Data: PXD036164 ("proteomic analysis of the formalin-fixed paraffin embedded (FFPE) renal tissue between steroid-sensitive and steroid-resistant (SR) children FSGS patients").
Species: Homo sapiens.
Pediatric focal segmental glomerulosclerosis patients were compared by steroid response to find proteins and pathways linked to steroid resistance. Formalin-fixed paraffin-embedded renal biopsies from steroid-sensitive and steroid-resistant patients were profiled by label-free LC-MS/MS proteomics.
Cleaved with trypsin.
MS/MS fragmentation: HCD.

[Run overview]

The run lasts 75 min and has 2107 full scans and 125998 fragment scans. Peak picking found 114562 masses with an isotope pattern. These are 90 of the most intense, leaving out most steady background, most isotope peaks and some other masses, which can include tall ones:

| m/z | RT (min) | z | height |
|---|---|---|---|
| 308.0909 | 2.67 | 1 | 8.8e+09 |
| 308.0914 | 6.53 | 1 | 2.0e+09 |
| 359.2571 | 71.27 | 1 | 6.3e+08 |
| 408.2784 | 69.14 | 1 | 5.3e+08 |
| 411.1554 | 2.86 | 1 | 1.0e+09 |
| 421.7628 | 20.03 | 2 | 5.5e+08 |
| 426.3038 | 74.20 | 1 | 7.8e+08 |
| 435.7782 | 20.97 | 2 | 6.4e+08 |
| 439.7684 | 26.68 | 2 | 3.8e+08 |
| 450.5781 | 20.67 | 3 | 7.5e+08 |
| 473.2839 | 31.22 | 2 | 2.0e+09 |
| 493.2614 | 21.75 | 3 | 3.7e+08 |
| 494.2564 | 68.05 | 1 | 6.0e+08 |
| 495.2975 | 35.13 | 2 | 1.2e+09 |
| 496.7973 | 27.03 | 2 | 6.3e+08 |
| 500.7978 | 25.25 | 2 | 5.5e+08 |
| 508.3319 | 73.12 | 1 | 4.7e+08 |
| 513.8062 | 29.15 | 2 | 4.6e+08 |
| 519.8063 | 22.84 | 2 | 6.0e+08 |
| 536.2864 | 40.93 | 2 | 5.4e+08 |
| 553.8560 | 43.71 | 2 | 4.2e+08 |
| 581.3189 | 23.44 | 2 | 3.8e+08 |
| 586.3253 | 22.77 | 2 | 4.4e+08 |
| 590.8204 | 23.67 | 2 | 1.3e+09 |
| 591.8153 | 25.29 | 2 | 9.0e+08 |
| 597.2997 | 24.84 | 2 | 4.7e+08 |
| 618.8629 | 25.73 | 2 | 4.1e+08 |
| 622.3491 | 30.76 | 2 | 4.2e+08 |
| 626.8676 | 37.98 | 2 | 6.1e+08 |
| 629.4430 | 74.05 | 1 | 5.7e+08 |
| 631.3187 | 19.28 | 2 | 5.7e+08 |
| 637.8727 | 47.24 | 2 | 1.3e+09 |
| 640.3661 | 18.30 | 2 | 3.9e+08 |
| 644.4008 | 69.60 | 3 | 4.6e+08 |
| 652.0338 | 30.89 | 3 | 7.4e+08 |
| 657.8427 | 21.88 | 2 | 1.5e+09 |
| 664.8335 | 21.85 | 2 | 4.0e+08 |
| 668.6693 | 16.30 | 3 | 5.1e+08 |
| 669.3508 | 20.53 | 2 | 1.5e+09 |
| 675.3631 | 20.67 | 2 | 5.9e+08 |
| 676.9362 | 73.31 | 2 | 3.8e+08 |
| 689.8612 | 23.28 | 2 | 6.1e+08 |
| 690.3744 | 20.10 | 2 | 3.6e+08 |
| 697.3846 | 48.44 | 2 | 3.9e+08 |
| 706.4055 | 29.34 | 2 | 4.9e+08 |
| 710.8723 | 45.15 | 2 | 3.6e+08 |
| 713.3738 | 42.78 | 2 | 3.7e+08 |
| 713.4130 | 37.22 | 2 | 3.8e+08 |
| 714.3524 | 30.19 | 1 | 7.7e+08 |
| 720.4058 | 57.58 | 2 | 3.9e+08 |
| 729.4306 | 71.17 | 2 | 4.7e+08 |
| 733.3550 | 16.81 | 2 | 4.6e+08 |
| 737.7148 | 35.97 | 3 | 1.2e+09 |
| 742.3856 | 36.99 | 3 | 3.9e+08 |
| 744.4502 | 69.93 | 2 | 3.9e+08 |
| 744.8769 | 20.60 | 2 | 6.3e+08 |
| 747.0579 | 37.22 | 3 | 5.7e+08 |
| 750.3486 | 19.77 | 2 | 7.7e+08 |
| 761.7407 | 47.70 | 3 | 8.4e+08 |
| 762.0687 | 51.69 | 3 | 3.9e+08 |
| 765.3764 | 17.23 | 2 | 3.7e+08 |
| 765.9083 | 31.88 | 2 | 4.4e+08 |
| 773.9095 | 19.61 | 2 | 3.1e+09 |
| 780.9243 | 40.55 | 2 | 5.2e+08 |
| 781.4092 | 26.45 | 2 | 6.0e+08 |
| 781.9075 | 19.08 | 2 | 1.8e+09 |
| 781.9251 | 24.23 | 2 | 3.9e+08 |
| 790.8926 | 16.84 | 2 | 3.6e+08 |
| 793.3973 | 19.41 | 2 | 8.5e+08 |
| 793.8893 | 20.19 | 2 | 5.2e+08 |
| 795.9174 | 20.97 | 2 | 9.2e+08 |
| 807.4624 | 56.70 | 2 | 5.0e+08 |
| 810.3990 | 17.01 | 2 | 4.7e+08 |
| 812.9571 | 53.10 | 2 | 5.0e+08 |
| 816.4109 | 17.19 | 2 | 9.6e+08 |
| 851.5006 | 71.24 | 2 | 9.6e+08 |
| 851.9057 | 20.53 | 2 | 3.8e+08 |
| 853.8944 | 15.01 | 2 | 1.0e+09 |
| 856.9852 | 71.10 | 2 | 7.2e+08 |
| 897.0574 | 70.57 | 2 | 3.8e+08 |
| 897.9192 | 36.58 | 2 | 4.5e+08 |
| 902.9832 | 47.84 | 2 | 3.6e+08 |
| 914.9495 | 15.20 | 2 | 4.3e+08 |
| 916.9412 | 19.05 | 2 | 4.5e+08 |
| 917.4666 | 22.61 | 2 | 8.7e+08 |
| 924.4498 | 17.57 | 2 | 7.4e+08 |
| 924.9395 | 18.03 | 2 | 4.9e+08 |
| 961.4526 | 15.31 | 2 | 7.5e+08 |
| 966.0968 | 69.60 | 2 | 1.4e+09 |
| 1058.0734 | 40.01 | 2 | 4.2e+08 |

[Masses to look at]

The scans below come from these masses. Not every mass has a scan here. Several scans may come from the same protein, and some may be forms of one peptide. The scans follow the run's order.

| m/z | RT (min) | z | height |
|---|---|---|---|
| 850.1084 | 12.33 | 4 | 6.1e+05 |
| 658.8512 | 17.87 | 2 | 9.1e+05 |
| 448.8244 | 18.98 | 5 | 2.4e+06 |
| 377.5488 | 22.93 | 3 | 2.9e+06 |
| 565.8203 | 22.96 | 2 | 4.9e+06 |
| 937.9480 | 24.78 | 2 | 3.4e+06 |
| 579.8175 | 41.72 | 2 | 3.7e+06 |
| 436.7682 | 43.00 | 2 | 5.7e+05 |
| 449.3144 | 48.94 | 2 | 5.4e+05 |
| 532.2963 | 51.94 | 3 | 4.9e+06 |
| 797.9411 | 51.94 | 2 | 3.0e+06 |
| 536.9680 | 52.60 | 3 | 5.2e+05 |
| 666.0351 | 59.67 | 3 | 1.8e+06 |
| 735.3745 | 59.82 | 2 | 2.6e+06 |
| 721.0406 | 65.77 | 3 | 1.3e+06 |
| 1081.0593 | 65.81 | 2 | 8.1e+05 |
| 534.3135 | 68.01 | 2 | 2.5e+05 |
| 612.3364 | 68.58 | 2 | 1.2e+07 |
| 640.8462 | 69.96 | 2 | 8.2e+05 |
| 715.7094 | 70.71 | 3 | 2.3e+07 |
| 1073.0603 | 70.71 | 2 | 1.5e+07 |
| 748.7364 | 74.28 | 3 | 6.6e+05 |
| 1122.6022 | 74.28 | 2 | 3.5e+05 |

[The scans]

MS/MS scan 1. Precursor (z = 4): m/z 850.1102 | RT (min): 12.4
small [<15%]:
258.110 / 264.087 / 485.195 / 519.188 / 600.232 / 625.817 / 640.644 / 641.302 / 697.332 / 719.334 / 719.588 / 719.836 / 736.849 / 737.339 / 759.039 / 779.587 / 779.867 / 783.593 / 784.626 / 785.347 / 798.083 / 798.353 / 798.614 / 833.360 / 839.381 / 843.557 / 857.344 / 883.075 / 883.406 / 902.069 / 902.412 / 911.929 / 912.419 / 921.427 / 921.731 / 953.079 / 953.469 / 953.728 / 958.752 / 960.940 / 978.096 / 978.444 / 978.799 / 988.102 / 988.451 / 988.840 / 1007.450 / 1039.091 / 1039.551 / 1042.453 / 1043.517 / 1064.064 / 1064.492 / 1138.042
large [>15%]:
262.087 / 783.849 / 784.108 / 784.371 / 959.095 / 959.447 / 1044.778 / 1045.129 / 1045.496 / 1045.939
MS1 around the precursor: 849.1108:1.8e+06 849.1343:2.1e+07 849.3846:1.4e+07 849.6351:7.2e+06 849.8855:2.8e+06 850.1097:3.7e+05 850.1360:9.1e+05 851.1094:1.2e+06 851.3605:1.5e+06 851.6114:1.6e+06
Peak annotations: no assignments
Best hit: no peptide assigned

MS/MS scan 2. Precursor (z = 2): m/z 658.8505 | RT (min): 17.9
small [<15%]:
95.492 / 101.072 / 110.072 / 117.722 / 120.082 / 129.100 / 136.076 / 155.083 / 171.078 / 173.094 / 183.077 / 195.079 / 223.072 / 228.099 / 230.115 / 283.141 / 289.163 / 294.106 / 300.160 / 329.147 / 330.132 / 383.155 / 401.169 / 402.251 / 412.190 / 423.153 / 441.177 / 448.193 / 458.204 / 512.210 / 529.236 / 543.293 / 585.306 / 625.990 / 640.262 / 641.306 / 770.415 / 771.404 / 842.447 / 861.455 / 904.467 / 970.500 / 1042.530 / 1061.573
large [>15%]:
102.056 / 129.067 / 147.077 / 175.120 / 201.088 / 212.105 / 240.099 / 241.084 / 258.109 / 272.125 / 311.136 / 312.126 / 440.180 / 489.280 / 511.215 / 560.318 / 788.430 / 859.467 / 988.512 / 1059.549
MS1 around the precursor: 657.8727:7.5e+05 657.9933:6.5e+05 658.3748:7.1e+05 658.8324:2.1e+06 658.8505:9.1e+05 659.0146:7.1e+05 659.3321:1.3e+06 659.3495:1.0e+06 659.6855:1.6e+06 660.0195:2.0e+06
Peak annotations: no assignments
Best hit: not identified

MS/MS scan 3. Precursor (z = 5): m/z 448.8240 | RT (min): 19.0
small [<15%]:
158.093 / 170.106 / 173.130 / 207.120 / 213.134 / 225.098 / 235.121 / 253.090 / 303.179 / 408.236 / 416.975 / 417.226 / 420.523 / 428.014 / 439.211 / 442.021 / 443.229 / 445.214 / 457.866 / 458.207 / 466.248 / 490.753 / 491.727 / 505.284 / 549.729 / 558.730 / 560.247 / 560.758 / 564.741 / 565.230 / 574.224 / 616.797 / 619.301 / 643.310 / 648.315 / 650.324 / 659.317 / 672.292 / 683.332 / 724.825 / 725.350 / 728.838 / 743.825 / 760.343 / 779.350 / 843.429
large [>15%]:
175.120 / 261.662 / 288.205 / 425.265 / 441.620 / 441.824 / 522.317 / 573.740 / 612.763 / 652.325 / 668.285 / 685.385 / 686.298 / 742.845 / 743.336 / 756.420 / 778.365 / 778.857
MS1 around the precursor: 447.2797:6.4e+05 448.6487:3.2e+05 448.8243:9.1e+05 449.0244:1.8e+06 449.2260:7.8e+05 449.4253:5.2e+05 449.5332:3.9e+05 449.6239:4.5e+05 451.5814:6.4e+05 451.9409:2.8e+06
Peak annotations: 175.120 is y1 +R, 288.205 is y2 +L, 425.265 is y3 +H, 213.134 is y3 2+, 522.317 is y4 +P, 261.662 is y4 2+, 685.385 is y5 +Y, 756.420 is y6 +A, 612.763 is b10 2+, 686.298 is b11 2+ +F, 457.866 is b11 3+, 742.845 is b12 2+ +I, 778.365 is b13 2+ +A, 158.093 is y1-NH3, 408.236 is y3-NH3, 505.284 is y4-NH3, 225.098 is a2, 235.121 is internal PH
Best hit: (+27.99)-SHHGEHERPEFIAYPHLR (80%) or other (20%)

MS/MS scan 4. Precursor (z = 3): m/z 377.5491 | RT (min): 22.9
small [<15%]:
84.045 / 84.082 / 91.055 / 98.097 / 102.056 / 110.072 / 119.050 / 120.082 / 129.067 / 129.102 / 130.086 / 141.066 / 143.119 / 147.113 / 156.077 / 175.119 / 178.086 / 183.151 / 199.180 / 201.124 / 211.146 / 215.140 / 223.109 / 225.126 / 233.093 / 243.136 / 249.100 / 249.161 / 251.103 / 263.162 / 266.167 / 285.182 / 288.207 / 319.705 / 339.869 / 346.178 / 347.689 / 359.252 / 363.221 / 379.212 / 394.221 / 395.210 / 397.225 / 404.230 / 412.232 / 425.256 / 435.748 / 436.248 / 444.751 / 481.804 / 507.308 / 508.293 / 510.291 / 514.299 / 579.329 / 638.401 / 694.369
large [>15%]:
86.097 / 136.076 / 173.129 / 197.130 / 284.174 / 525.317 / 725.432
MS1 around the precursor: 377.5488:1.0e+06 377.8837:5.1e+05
Peak annotations: 147.113 is y1 +K, 284.174 is y2 +H, 412.232 is y3 +Q, 525.317 is y4 +L, 263.162 is y4 2+, 638.401 is y5 +I, 319.705 is y5 2+, 725.432 is y6 +S, 363.221 is y6 2+, 444.751 is y7 2+ +Y, 243.136 is b2 +EL, 129.102 is y1-H2O, 130.086 is y1-NH3, 394.221 is y3-H2O, 395.210 is y3-NH3, 507.308 is y4-H2O, 508.293 is y4-NH3, 435.748 is y7-H2O 2+, 225.126 is b2-H2O, 102.056 is a1, 215.140 is a2, 173.129 is internal SI-CO, 201.124 is internal SI, 223.109 is internal YS-CO, 233.093 is internal YS-H2O, 251.103 is internal YS, 379.212 is internal LQH, 84.045 is immonium E-H2O, 84.082 is immonium K-NH3, 86.097 is immonium L/I, 110.072 is immonium H, 136.076 is immonium Y
Best hit: ELYSILQHK (99%)

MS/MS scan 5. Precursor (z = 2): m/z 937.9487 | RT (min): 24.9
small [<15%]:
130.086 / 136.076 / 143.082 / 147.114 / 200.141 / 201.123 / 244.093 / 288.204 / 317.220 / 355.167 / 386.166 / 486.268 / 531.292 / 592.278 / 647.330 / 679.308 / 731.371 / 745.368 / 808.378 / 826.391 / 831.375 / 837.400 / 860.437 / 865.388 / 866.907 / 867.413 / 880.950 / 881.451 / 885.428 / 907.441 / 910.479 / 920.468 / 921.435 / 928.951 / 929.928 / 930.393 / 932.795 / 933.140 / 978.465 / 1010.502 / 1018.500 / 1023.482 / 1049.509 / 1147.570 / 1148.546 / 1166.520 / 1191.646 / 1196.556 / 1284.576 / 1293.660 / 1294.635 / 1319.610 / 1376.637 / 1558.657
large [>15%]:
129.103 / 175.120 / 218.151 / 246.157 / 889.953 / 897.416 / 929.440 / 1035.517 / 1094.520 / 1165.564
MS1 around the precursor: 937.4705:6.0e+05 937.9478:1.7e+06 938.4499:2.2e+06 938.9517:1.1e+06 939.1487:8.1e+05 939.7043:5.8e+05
Peak annotations: 147.114 is y1 +K, 218.151 is y2 +A, 317.220 is y3 +V, 592.278 is y5 +C(+57.02)D, 679.308 is y6 +S, 826.391 is y7 +F, 897.416 is y8 +A, 1010.502 is y9 +L, 1147.570 is y10 +H, 1319.610 is y12 +GD, 1376.637 is y13 +G, 745.368 is y14 2+ +L, 831.375 is y16 2+ +GD, 866.907 is y17 2+ +A, 143.082 is b2 +AA, 386.166 is b5 +AGD, 865.388 is b10, 978.465 is b11 +L, 1049.509 is b12 +A, 1196.556 is b13 +F, 1558.657 is b16 +SC(+57.02)D, 129.103 is y1-H2O, 130.086 is y1-NH3, 200.141 is y2-H2O, 201.123 is y2-NH3, 808.378 is y7-H2O, 928.951 is precursor-H2O 2+, 929.440 is precursor-NH3 2+, 244.093 is internal AGD, 867.413 is y17 2+ 13C
Best hit: AAAGDLGGDHLAFSC(+57.02)DVAK (99%)

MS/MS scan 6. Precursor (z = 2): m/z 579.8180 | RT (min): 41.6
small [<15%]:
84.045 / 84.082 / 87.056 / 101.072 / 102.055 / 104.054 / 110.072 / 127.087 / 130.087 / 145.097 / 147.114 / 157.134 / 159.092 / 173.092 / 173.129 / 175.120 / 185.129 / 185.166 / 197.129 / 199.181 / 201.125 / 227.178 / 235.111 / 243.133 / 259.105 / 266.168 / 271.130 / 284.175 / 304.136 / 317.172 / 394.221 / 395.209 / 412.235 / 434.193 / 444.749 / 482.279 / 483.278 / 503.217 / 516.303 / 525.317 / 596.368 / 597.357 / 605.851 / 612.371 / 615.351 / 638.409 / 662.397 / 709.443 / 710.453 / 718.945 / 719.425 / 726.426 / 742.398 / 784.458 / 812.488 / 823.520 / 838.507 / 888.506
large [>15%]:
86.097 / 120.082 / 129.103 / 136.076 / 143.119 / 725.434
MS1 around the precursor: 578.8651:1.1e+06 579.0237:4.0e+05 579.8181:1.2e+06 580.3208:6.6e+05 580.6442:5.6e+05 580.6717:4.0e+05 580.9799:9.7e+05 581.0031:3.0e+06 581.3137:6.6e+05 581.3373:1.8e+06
Against scan 4, this peptide measures about 28.00 Da heavier. Recurring here: scan 4's y1, y2, y3, y4, y5, y6 and y7 2+. Moved by the same mass: scan 4's b2 to 271.130.
Peak annotations: 147.114 is y1 +K, 284.175 is y2 +H, 412.235 is y3 +Q, 525.317 is y4 +L, 638.409 is y5 +I, 725.434 is y6 +S, 888.506 is y7 +Y, 444.749 is y7 2+, 271.130 is b2 +(+27.99)-EL, 434.193 is b3 +Y, 129.103 is y1-H2O, 130.087 is y1-NH3, 394.221 is y3-H2O, 395.209 is y3-NH3, 503.217 is b4-H2O, 243.133 is a2, 173.129 is internal SI-CO, 199.181 is internal IL-CO, 201.125 is internal SI, 227.178 is internal IL, 84.045 is immonium E-H2O, 84.082 is immonium K-NH3, 86.097 is immonium L/I, 101.072 is immonium Q, 102.055 is immonium E, 110.072 is immonium H, 136.076 is immonium Y
Best hit: (+27.99)-ELYSILQHK (85%) or other (15%)

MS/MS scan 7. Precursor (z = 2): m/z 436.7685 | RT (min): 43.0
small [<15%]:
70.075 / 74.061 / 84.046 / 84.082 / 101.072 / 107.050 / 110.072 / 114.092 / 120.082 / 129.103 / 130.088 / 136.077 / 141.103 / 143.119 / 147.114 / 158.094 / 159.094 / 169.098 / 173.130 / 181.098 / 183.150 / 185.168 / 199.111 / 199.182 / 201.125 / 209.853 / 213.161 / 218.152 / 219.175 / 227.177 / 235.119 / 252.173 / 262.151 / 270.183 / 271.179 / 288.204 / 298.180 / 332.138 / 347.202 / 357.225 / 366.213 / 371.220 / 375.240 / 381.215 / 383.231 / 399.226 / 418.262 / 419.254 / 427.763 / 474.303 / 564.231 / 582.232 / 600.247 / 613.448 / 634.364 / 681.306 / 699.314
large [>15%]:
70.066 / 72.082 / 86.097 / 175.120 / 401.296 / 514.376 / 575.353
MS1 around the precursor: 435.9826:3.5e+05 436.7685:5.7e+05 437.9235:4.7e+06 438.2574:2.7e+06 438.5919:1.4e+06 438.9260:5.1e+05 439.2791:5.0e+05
Peak annotations: 175.120 is y1 +R, 262.151 is y2 +S, 375.240 is y3 +L, 474.303 is y4 +V, 575.353 is y5 +T, 298.180 is b3 +IPS, 399.226 is b4 +T, 158.094 is y1-NH3, 357.225 is y3-H2O, 371.220 is y7-H2O 2+, 381.215 is b4-H2O, 183.150 is a2, 270.183 is a3, 427.763 is precursor-H2O 2+, 173.130 is internal TV-CO, 185.168 is internal VL-CO, 201.125 is internal TV, 213.161 is internal VL, 70.066 is immonium P, 72.082 is immonium V, 74.061 is immonium T, 86.097 is immonium L/I
Best hit: IPSTVLSR (95%)

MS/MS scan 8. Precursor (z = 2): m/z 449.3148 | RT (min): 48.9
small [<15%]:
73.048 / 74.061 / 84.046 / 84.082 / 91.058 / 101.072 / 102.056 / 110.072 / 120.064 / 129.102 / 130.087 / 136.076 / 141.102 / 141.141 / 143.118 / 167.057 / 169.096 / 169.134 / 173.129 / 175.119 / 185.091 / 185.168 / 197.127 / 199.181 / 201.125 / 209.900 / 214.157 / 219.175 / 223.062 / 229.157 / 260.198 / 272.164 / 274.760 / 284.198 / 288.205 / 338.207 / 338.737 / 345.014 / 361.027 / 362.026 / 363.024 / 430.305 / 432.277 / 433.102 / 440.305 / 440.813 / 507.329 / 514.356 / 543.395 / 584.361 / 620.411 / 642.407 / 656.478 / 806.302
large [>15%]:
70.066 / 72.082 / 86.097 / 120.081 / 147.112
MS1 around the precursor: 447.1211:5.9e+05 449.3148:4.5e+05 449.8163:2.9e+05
Peak annotations: 147.112 is y1 +K, 260.198 is y2 +L, 430.305 is y4 +GL, 543.395 is y5 +I, 656.478 is y6 +L, 129.102 is y1-H2O, 130.087 is y1-NH3, 338.207 is b3-NH3, 507.329 is b5-H2O, 620.411 is b6-H2O, 101.072 is a1, 214.157 is a2, 440.305 is precursor-H2O 2+, 284.198 is internal LIG, 84.046 is immonium Q-NH3, 84.082 is immonium K-NH3, 86.097 is immonium L/I
Best hit: QLLIGLLK (85%) or other (15%)

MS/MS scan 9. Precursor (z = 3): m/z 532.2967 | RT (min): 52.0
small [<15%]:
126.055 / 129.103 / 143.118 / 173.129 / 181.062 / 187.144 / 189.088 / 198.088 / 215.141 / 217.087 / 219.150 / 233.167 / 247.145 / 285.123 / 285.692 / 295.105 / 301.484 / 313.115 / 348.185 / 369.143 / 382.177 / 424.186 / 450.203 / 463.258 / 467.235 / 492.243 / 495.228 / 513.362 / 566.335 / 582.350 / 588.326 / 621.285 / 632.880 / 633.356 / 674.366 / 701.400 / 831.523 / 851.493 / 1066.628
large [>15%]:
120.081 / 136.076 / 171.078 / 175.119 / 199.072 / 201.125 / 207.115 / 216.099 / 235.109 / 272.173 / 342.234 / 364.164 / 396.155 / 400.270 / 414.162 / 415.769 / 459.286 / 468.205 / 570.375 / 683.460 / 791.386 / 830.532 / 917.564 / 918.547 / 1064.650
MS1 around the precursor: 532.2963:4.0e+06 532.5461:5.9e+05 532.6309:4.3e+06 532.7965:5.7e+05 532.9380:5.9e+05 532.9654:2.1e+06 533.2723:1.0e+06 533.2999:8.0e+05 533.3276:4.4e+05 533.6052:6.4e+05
Peak annotations: 175.119 is y1 +R, 272.173 is y2 +P, 400.270 is y3 +K, 570.375 is y5 +GL, 285.692 is y5 2+, 683.460 is y6 +L, 342.234 is y6 2+, 830.532 is y7 +F, 415.769 is y7 2+, 917.564 is y8 +S, 459.286 is y8 2+, 582.350 is y10 2+ +VF, 632.880 is y11 2+ +T, 217.087 is b2 +ES, 199.072 is b2-H2O, 313.115 is b3-H2O, 414.162 is b4-H2O, 189.088 is a2, 173.129 is internal TV-CO, 198.088 is internal NT-H2O, 201.125 is internal TV, 207.115 is internal FS-CO, 216.099 is internal NT, 219.150 is internal VF-CO, 235.109 is internal FS, 247.145 is internal VF, 382.177 is internal FSF, 120.081 is immonium F
Best hit: ESNTVFSFLGLKPR (99%)

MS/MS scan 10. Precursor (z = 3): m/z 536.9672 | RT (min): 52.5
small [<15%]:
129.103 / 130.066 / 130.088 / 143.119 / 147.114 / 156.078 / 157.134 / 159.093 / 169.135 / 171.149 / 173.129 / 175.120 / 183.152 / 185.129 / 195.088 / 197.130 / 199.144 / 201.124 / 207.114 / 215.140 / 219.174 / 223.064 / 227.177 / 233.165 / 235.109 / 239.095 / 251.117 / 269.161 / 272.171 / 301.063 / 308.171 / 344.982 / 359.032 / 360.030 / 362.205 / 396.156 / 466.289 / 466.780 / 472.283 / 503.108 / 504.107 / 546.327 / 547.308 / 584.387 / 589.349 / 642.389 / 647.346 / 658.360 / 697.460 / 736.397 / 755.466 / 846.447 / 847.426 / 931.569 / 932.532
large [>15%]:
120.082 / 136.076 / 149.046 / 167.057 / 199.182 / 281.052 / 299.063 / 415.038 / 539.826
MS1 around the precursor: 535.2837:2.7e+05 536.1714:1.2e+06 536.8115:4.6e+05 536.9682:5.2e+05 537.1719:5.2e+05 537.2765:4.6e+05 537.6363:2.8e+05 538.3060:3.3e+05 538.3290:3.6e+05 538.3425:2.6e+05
Peak annotations: 175.120 is y1 +R, 272.171 is y2 +P, 584.387 is y5 +GLK(+14.02), 697.460 is y6 +L, 931.569 is y8 +SF, 466.289 is y8 2+, 539.826 is y9 2+ +F, 589.349 is y10 2+ +V, 120.082 is immonium F
Best hit: ESNTVFSFLGLK(+14.02)PR (40%) or other (60%)

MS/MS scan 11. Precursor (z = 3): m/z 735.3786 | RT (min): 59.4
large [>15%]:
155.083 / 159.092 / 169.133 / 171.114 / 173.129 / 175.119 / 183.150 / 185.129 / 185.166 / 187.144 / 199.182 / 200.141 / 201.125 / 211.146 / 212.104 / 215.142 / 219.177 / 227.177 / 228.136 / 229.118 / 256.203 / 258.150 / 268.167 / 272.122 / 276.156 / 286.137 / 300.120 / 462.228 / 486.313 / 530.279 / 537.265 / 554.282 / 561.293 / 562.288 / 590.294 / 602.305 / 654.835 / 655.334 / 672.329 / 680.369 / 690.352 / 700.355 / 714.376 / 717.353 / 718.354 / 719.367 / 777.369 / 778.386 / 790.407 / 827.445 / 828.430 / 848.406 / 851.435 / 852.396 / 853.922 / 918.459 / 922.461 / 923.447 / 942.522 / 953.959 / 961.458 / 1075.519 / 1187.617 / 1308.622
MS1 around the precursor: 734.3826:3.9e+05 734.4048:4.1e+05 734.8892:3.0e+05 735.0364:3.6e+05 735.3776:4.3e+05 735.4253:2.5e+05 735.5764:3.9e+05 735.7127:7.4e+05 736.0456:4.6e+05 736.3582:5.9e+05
Peak annotations: no assignments
Best hit: no confident match

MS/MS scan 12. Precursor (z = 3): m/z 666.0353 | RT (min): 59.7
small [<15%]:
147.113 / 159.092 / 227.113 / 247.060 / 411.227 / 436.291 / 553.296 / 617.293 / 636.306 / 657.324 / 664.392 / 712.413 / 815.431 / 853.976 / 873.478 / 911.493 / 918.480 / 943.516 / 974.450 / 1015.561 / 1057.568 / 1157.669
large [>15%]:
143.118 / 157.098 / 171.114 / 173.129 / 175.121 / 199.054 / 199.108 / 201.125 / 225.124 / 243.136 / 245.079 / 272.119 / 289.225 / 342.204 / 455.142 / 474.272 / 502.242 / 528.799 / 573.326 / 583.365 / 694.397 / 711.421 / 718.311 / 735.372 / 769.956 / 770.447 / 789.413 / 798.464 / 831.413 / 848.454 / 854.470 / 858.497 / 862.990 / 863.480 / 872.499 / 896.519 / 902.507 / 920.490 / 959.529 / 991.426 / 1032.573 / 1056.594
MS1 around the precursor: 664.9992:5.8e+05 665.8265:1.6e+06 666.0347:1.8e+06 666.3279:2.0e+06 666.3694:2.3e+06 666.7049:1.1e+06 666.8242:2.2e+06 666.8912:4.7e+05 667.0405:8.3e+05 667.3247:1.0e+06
Peak annotations: 175.121 is y1 +R, 474.272 is y4 +IGE, 573.326 is y5 +V, 789.413 is y7 +SE, 902.507 is y8 +I, 1015.561 is y9 +L, 1157.669 is y10 +K(+14.02), 664.392 is y12 2+ +GL, 769.956 is y14 2+ +PN, 798.464 is y15 2+ +G, 862.990 is y16 2+ +E, 920.490 is y17 2+ +D, 157.098 is b2 +GV, 272.119 is b3 +D, 911.493 is b18 2+, 712.413 is y13-H2O 2+, 853.976 is y16-H2O 2+, 854.470 is y16-NH3 2+, 342.204 is internal EVI
Best hit: GVDEGPNGLK(+14.02)LISEVIGER (85%) or other (15%)

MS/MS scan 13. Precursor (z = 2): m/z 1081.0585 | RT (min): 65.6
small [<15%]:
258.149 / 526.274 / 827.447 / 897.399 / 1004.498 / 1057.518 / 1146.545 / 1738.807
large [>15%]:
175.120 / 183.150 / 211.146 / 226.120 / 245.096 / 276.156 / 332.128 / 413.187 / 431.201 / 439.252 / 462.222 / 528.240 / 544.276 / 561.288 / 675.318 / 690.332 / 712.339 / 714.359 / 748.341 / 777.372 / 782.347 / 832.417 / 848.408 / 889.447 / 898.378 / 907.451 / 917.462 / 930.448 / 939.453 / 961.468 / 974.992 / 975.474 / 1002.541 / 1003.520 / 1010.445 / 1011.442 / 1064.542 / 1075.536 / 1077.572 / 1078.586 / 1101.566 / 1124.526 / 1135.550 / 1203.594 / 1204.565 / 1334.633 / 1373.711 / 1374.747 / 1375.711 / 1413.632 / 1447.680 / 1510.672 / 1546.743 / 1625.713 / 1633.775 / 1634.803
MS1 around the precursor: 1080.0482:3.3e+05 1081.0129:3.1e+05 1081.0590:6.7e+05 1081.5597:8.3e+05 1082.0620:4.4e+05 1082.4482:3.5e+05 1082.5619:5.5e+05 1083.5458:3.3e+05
Peak annotations: 276.156 is y2 +EK, 462.222 is y4 +AD, 561.288 is y5 +V, 690.332 is y6 +E, 777.372 is y7 +S, 848.408 is y8 +A, 961.468 is y9 +I, 1075.536 is y10 +N, 1146.545 is y11 +A, 1203.594 is y12 +G, 1334.633 is y13 +M, 939.453 is y18 2+, 258.149 is y2-H2O, 1057.518 is y10-H2O, 907.451 is y18-CH4SO 2+, 930.448 is y18-H2O 2+, 332.128 is internal PM(+15.99)S, 675.318 is internal PM(+15.99)SVLM
Best hit: LGIPM(+15.99)SVLMGANIASEVADEK (98%)

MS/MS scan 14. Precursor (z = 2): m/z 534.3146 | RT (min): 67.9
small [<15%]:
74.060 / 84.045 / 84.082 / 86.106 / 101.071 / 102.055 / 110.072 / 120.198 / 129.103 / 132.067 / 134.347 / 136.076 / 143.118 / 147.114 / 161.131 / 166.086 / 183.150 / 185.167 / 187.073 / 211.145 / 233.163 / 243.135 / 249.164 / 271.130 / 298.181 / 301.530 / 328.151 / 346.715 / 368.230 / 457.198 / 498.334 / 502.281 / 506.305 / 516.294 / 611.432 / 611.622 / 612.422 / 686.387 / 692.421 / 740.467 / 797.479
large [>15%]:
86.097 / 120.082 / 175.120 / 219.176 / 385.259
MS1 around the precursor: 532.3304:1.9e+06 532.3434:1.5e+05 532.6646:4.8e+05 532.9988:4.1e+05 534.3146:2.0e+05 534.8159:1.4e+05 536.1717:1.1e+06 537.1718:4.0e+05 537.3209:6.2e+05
Peak annotations: 175.120 is y1 +R, 385.259 is y3 +PL, 498.334 is y4 +I, 611.432 is y5 +L, 740.467 is y6 +E, 797.479 is y7 +G, 271.130 is b2 +(+27.99)-EL, 328.151 is b3 +G, 457.198 is b4 +E, 368.230 is y3-NH3, 243.135 is a2, 183.150 is internal IP-CO, 187.073 is internal GE, 211.145 is internal IP, 84.045 is immonium E-H2O, 86.097 is immonium L/I, 102.055 is immonium E
Best hit: (+27.99)-ELGELIPLR (90%)

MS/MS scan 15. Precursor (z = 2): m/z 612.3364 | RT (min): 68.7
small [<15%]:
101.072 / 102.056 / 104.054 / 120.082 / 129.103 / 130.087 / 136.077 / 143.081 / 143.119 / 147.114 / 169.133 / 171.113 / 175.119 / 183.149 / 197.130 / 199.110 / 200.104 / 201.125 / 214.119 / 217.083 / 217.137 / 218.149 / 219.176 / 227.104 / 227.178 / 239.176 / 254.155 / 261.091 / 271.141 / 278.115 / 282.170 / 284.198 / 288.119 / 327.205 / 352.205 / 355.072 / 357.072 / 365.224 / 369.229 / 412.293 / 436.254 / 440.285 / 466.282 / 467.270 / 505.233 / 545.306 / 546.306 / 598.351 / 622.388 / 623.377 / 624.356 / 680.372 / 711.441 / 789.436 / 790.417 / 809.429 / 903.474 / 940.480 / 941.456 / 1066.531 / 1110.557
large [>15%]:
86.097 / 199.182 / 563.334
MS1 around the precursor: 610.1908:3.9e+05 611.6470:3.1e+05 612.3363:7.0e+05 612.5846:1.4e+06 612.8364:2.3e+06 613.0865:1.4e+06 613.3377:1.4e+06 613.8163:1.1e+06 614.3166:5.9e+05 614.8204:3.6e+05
Peak annotations: 147.114 is y1 +K, 218.149 is y2 +A, 365.224 is y3 +F, 436.254 is y4 +A, 680.372 is y6 +MI, 809.429 is y7 +E, 940.480 is y8 +M, 1110.557 is y10 +GL, 171.113 is b2 +LG, 284.198 is b3 +L, 129.103 is y1-H2O, 130.087 is y1-NH3, 201.125 is y2-NH3, 143.119 is a2, 86.097 is immonium L/I, 102.056 is immonium E, 104.054 is immonium M, 120.082 is immonium F
Best hit: LGLMEMIAFAK (99%)
Apparently also in the isolation window: ILGGVISAISEAAAQYNPEPPPPR [z=4] - 175.119 is y1, 227.178 is b2, 369.229 is y3, 440.285 is b5, 466.282 is y4, 563.334 is y5, 711.441 is b8, 903.474 is y8, 1066.531 is y9

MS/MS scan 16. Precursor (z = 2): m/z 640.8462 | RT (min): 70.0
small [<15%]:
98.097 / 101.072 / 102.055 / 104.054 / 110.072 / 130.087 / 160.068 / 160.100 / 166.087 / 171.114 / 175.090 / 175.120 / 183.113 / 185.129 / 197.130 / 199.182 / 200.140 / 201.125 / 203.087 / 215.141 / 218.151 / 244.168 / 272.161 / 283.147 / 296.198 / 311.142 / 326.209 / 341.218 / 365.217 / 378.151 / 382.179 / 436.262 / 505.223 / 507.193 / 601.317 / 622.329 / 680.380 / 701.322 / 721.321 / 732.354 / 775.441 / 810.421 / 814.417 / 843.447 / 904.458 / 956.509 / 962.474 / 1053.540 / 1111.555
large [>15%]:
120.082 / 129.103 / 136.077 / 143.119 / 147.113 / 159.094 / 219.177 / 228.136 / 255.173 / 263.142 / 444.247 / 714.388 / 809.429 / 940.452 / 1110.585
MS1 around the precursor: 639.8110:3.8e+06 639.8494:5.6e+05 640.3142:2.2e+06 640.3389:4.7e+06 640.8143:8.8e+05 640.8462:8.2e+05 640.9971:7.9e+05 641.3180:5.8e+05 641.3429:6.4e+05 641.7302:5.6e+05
Against scan 15, the neutral mass is about 57.02 Da heavier. Recurring here: scan 15's y1, y2, y3, y4, y6 and y7. Shifted by that mass: scan 15's b2 to 228.136, b3 to 341.218.
Peak annotations: 147.113 is y1 +K, 218.151 is y2 +A, 365.217 is y3 +F, 436.262 is y4 +A, 680.380 is y6 +MI, 809.429 is y7 +E, 940.452 is y8 +M, 1053.540 is y9 +L, 1110.585 is y10 +G, 171.114 is b1 +(+57.02)-L, 228.136 is b2 +G, 341.218 is b3 +L, 732.354 is b6 +MEM, 129.103 is y1-H2O, 130.087 is y1-NH3, 201.125 is y2-NH3, 143.119 is a1, 200.140 is a2, 185.129 is internal IA, 102.055 is immonium E, 104.054 is immonium M, 120.082 is immonium F
Best hit: (+57.02)-LGLMEMIAFAK (85%) or other (15%)

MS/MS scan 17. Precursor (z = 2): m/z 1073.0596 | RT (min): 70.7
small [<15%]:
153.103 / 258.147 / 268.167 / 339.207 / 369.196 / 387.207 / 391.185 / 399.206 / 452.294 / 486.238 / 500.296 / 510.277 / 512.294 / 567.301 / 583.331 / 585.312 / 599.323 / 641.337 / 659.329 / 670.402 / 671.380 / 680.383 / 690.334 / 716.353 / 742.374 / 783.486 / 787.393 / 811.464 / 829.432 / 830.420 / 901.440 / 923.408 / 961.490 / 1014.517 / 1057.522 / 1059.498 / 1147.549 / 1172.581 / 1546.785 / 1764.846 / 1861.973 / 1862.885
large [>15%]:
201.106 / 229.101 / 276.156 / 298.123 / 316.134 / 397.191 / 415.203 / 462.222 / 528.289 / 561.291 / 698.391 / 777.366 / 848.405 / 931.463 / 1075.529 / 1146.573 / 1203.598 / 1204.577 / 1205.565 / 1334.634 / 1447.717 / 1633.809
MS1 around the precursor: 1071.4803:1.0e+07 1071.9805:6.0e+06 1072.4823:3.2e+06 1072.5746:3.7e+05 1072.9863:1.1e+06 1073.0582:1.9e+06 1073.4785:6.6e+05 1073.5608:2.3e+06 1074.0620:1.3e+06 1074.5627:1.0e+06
Against scan 13, the neutral mass is about 16.00 Da lighter. The peaks in common include scan 13's y5, y6, y7, y8, y9, y10, y12 and y13. Shifted by that mass, divided by the ion's charge: scan 13's y18 2+ to 931.463.
Peak annotations: 276.156 is y2 +EK, 391.185 is y3 +D, 462.222 is y4 +A, 561.291 is y5 +V, 690.334 is y6 +E, 777.366 is y7 +S, 848.405 is y8 +A, 961.490 is y9 +I, 1075.529 is y10 +N, 1146.573 is y11 +A, 1203.598 is y12 +G, 1334.634 is y13 +M, 1447.717 is y14 +L, 1546.785 is y15 +V, 1633.809 is y16 +S, 1764.846 is y17 +M, 931.463 is y18 2+ +P, 512.294 is b5, 599.323 is b6 +S, 698.391 is b7 +V, 258.147 is y2-H2O, 1057.522 is y10-H2O, 153.103 is b2-H2O, 680.383 is b7-H2O, 670.402 is a7, 201.106 is internal PM-CO, 229.101 is internal PM, 268.167 is internal GIP, 298.123 is internal PMS-H2O, 316.134 is internal PMS, 399.206 is internal GIPM, 415.203 is internal PMSV, 528.289 is internal PMSVL, 659.329 is internal PMSVLM
Best hit: LGIPMSVLMGANIASEVADEK (99%)

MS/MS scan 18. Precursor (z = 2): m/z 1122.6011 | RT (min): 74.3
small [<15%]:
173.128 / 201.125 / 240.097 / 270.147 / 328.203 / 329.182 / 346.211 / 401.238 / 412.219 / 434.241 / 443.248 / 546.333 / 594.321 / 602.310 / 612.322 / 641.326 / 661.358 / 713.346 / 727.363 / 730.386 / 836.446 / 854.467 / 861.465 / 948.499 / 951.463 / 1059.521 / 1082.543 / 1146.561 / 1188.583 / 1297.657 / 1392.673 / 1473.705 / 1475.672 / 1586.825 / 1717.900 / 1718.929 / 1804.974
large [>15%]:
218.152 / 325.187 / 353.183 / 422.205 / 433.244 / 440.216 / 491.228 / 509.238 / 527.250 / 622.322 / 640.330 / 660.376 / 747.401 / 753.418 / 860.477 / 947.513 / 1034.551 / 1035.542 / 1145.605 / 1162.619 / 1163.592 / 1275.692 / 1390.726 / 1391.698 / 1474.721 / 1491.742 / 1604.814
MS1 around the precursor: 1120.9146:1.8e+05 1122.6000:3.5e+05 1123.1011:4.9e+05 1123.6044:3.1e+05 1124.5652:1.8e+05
Peak annotations: 218.152 is y2 +AK, 346.211 is y3 +Q, 433.244 is y4 +S, 546.333 is y5 +L, 660.376 is y6 +N, 747.401 is y7 +S, 860.477 is y8 +I, 947.513 is y9 +S, 1034.551 is y10 +S, 1162.619 is y11 +Q, 1275.692 is y12 +L, 1390.726 is y13 +D, 1491.742 is y14 +T, 1717.900 is y16 +LI, 1804.974 is y17 +S, 240.097 is b2 +(-17.03)-QQ, 353.183 is b3 +L, 440.216 is b4 +S, 527.250 is b5 +S, 640.330 is b6 +L, 753.418 is b7 +I, 854.467 is b8 +T, 1297.657 is b12, 201.125 is y2-NH3, 329.182 is y3-NH3, 730.386 is y7-NH3, 1474.721 is y14-NH3, 1586.825 is y15-H2O, 422.205 is b4-H2O, 509.238 is b5-H2O, 622.322 is b6-H2O, 836.446 is b8-H2O, 951.463 is b9-H2O, 325.187 is a3, 412.219 is a4, 401.238 is internal LSSL
Best hit: (-17.03)-QQLSSLITDLQSSISNLSQAK (99%)

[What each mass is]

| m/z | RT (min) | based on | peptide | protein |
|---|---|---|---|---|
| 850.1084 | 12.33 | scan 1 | unknown | - |
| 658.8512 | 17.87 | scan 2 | unknown | - |
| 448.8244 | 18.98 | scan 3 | (+27.99)-SHHGEHERPEFIAYPHLR (uncertain) | COX6A1, if the peptide is right |
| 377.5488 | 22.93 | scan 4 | ELYSILQHK | GPD1 |
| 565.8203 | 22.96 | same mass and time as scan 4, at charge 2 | ELYSILQHK | GPD1 |
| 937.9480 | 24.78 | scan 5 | AAAGDLGGDHLAFSC(+57.02)DVAK | CBR4 |
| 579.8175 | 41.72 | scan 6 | (+27.99)-ELYSILQHK | GPD1 |
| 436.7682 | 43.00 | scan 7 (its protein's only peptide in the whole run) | IPSTVLSR | LPAR3 (rests on one peptide) |
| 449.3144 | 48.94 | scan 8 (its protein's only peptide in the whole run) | QLLIGLLK | VPS50 (rests on one peptide) |
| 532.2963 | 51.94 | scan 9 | ESNTVFSFLGLKPR | SH3BGRL2 |
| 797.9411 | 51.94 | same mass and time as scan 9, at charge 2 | ESNTVFSFLGLKPR | SH3BGRL2 |
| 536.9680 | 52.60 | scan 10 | ESNTVFSFLGLK(+14.02)PR (only a guess) | SH3BGRL2, if the peptide is right |
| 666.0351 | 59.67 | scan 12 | GVDEGPNGLK(+14.02)LISEVIGER | GPD1 |
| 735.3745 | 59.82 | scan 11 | unknown | - |
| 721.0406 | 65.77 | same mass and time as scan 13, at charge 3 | LGIPM(+15.99)SVLMGANIASEVADEK | GPD1 |
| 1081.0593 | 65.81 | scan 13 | LGIPM(+15.99)SVLMGANIASEVADEK | GPD1 |
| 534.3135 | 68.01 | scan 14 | (+27.99)-ELGELIPLR | NUMA1 |
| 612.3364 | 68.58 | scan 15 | LGLMEMIAFAK | GPD1 |
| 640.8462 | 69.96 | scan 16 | (+57.02)-LGLMEMIAFAK | GPD1 |
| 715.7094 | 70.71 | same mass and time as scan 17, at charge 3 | LGIPMSVLMGANIASEVADEK | GPD1 |
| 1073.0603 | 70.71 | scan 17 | LGIPMSVLMGANIASEVADEK | GPD1 |
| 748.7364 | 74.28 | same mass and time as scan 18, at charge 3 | (-17.03)-QQLSSLITDLQSSISNLSQAK | NUMA1 |
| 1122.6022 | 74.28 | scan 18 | (-17.03)-QQLSSLITDLQSSISNLSQAK | NUMA1 |

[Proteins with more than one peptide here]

- Scans 4, 6, 12, 13, 15, 16 and 17: 4 peptides of Glycerol-3-phosphate dehydrogenase [NAD(+)], cytoplasmic (GPD1, P21695). These scans cover residues 121-160, 230-240 and 305-313 of its 349 residues.
- Scans 14 and 18: 2 peptides of Nuclear mitotic apparatus protein 1 (NUMA1, Q14980). These scans cover residues 462-482 and 1405-1413 of its 2115 residues.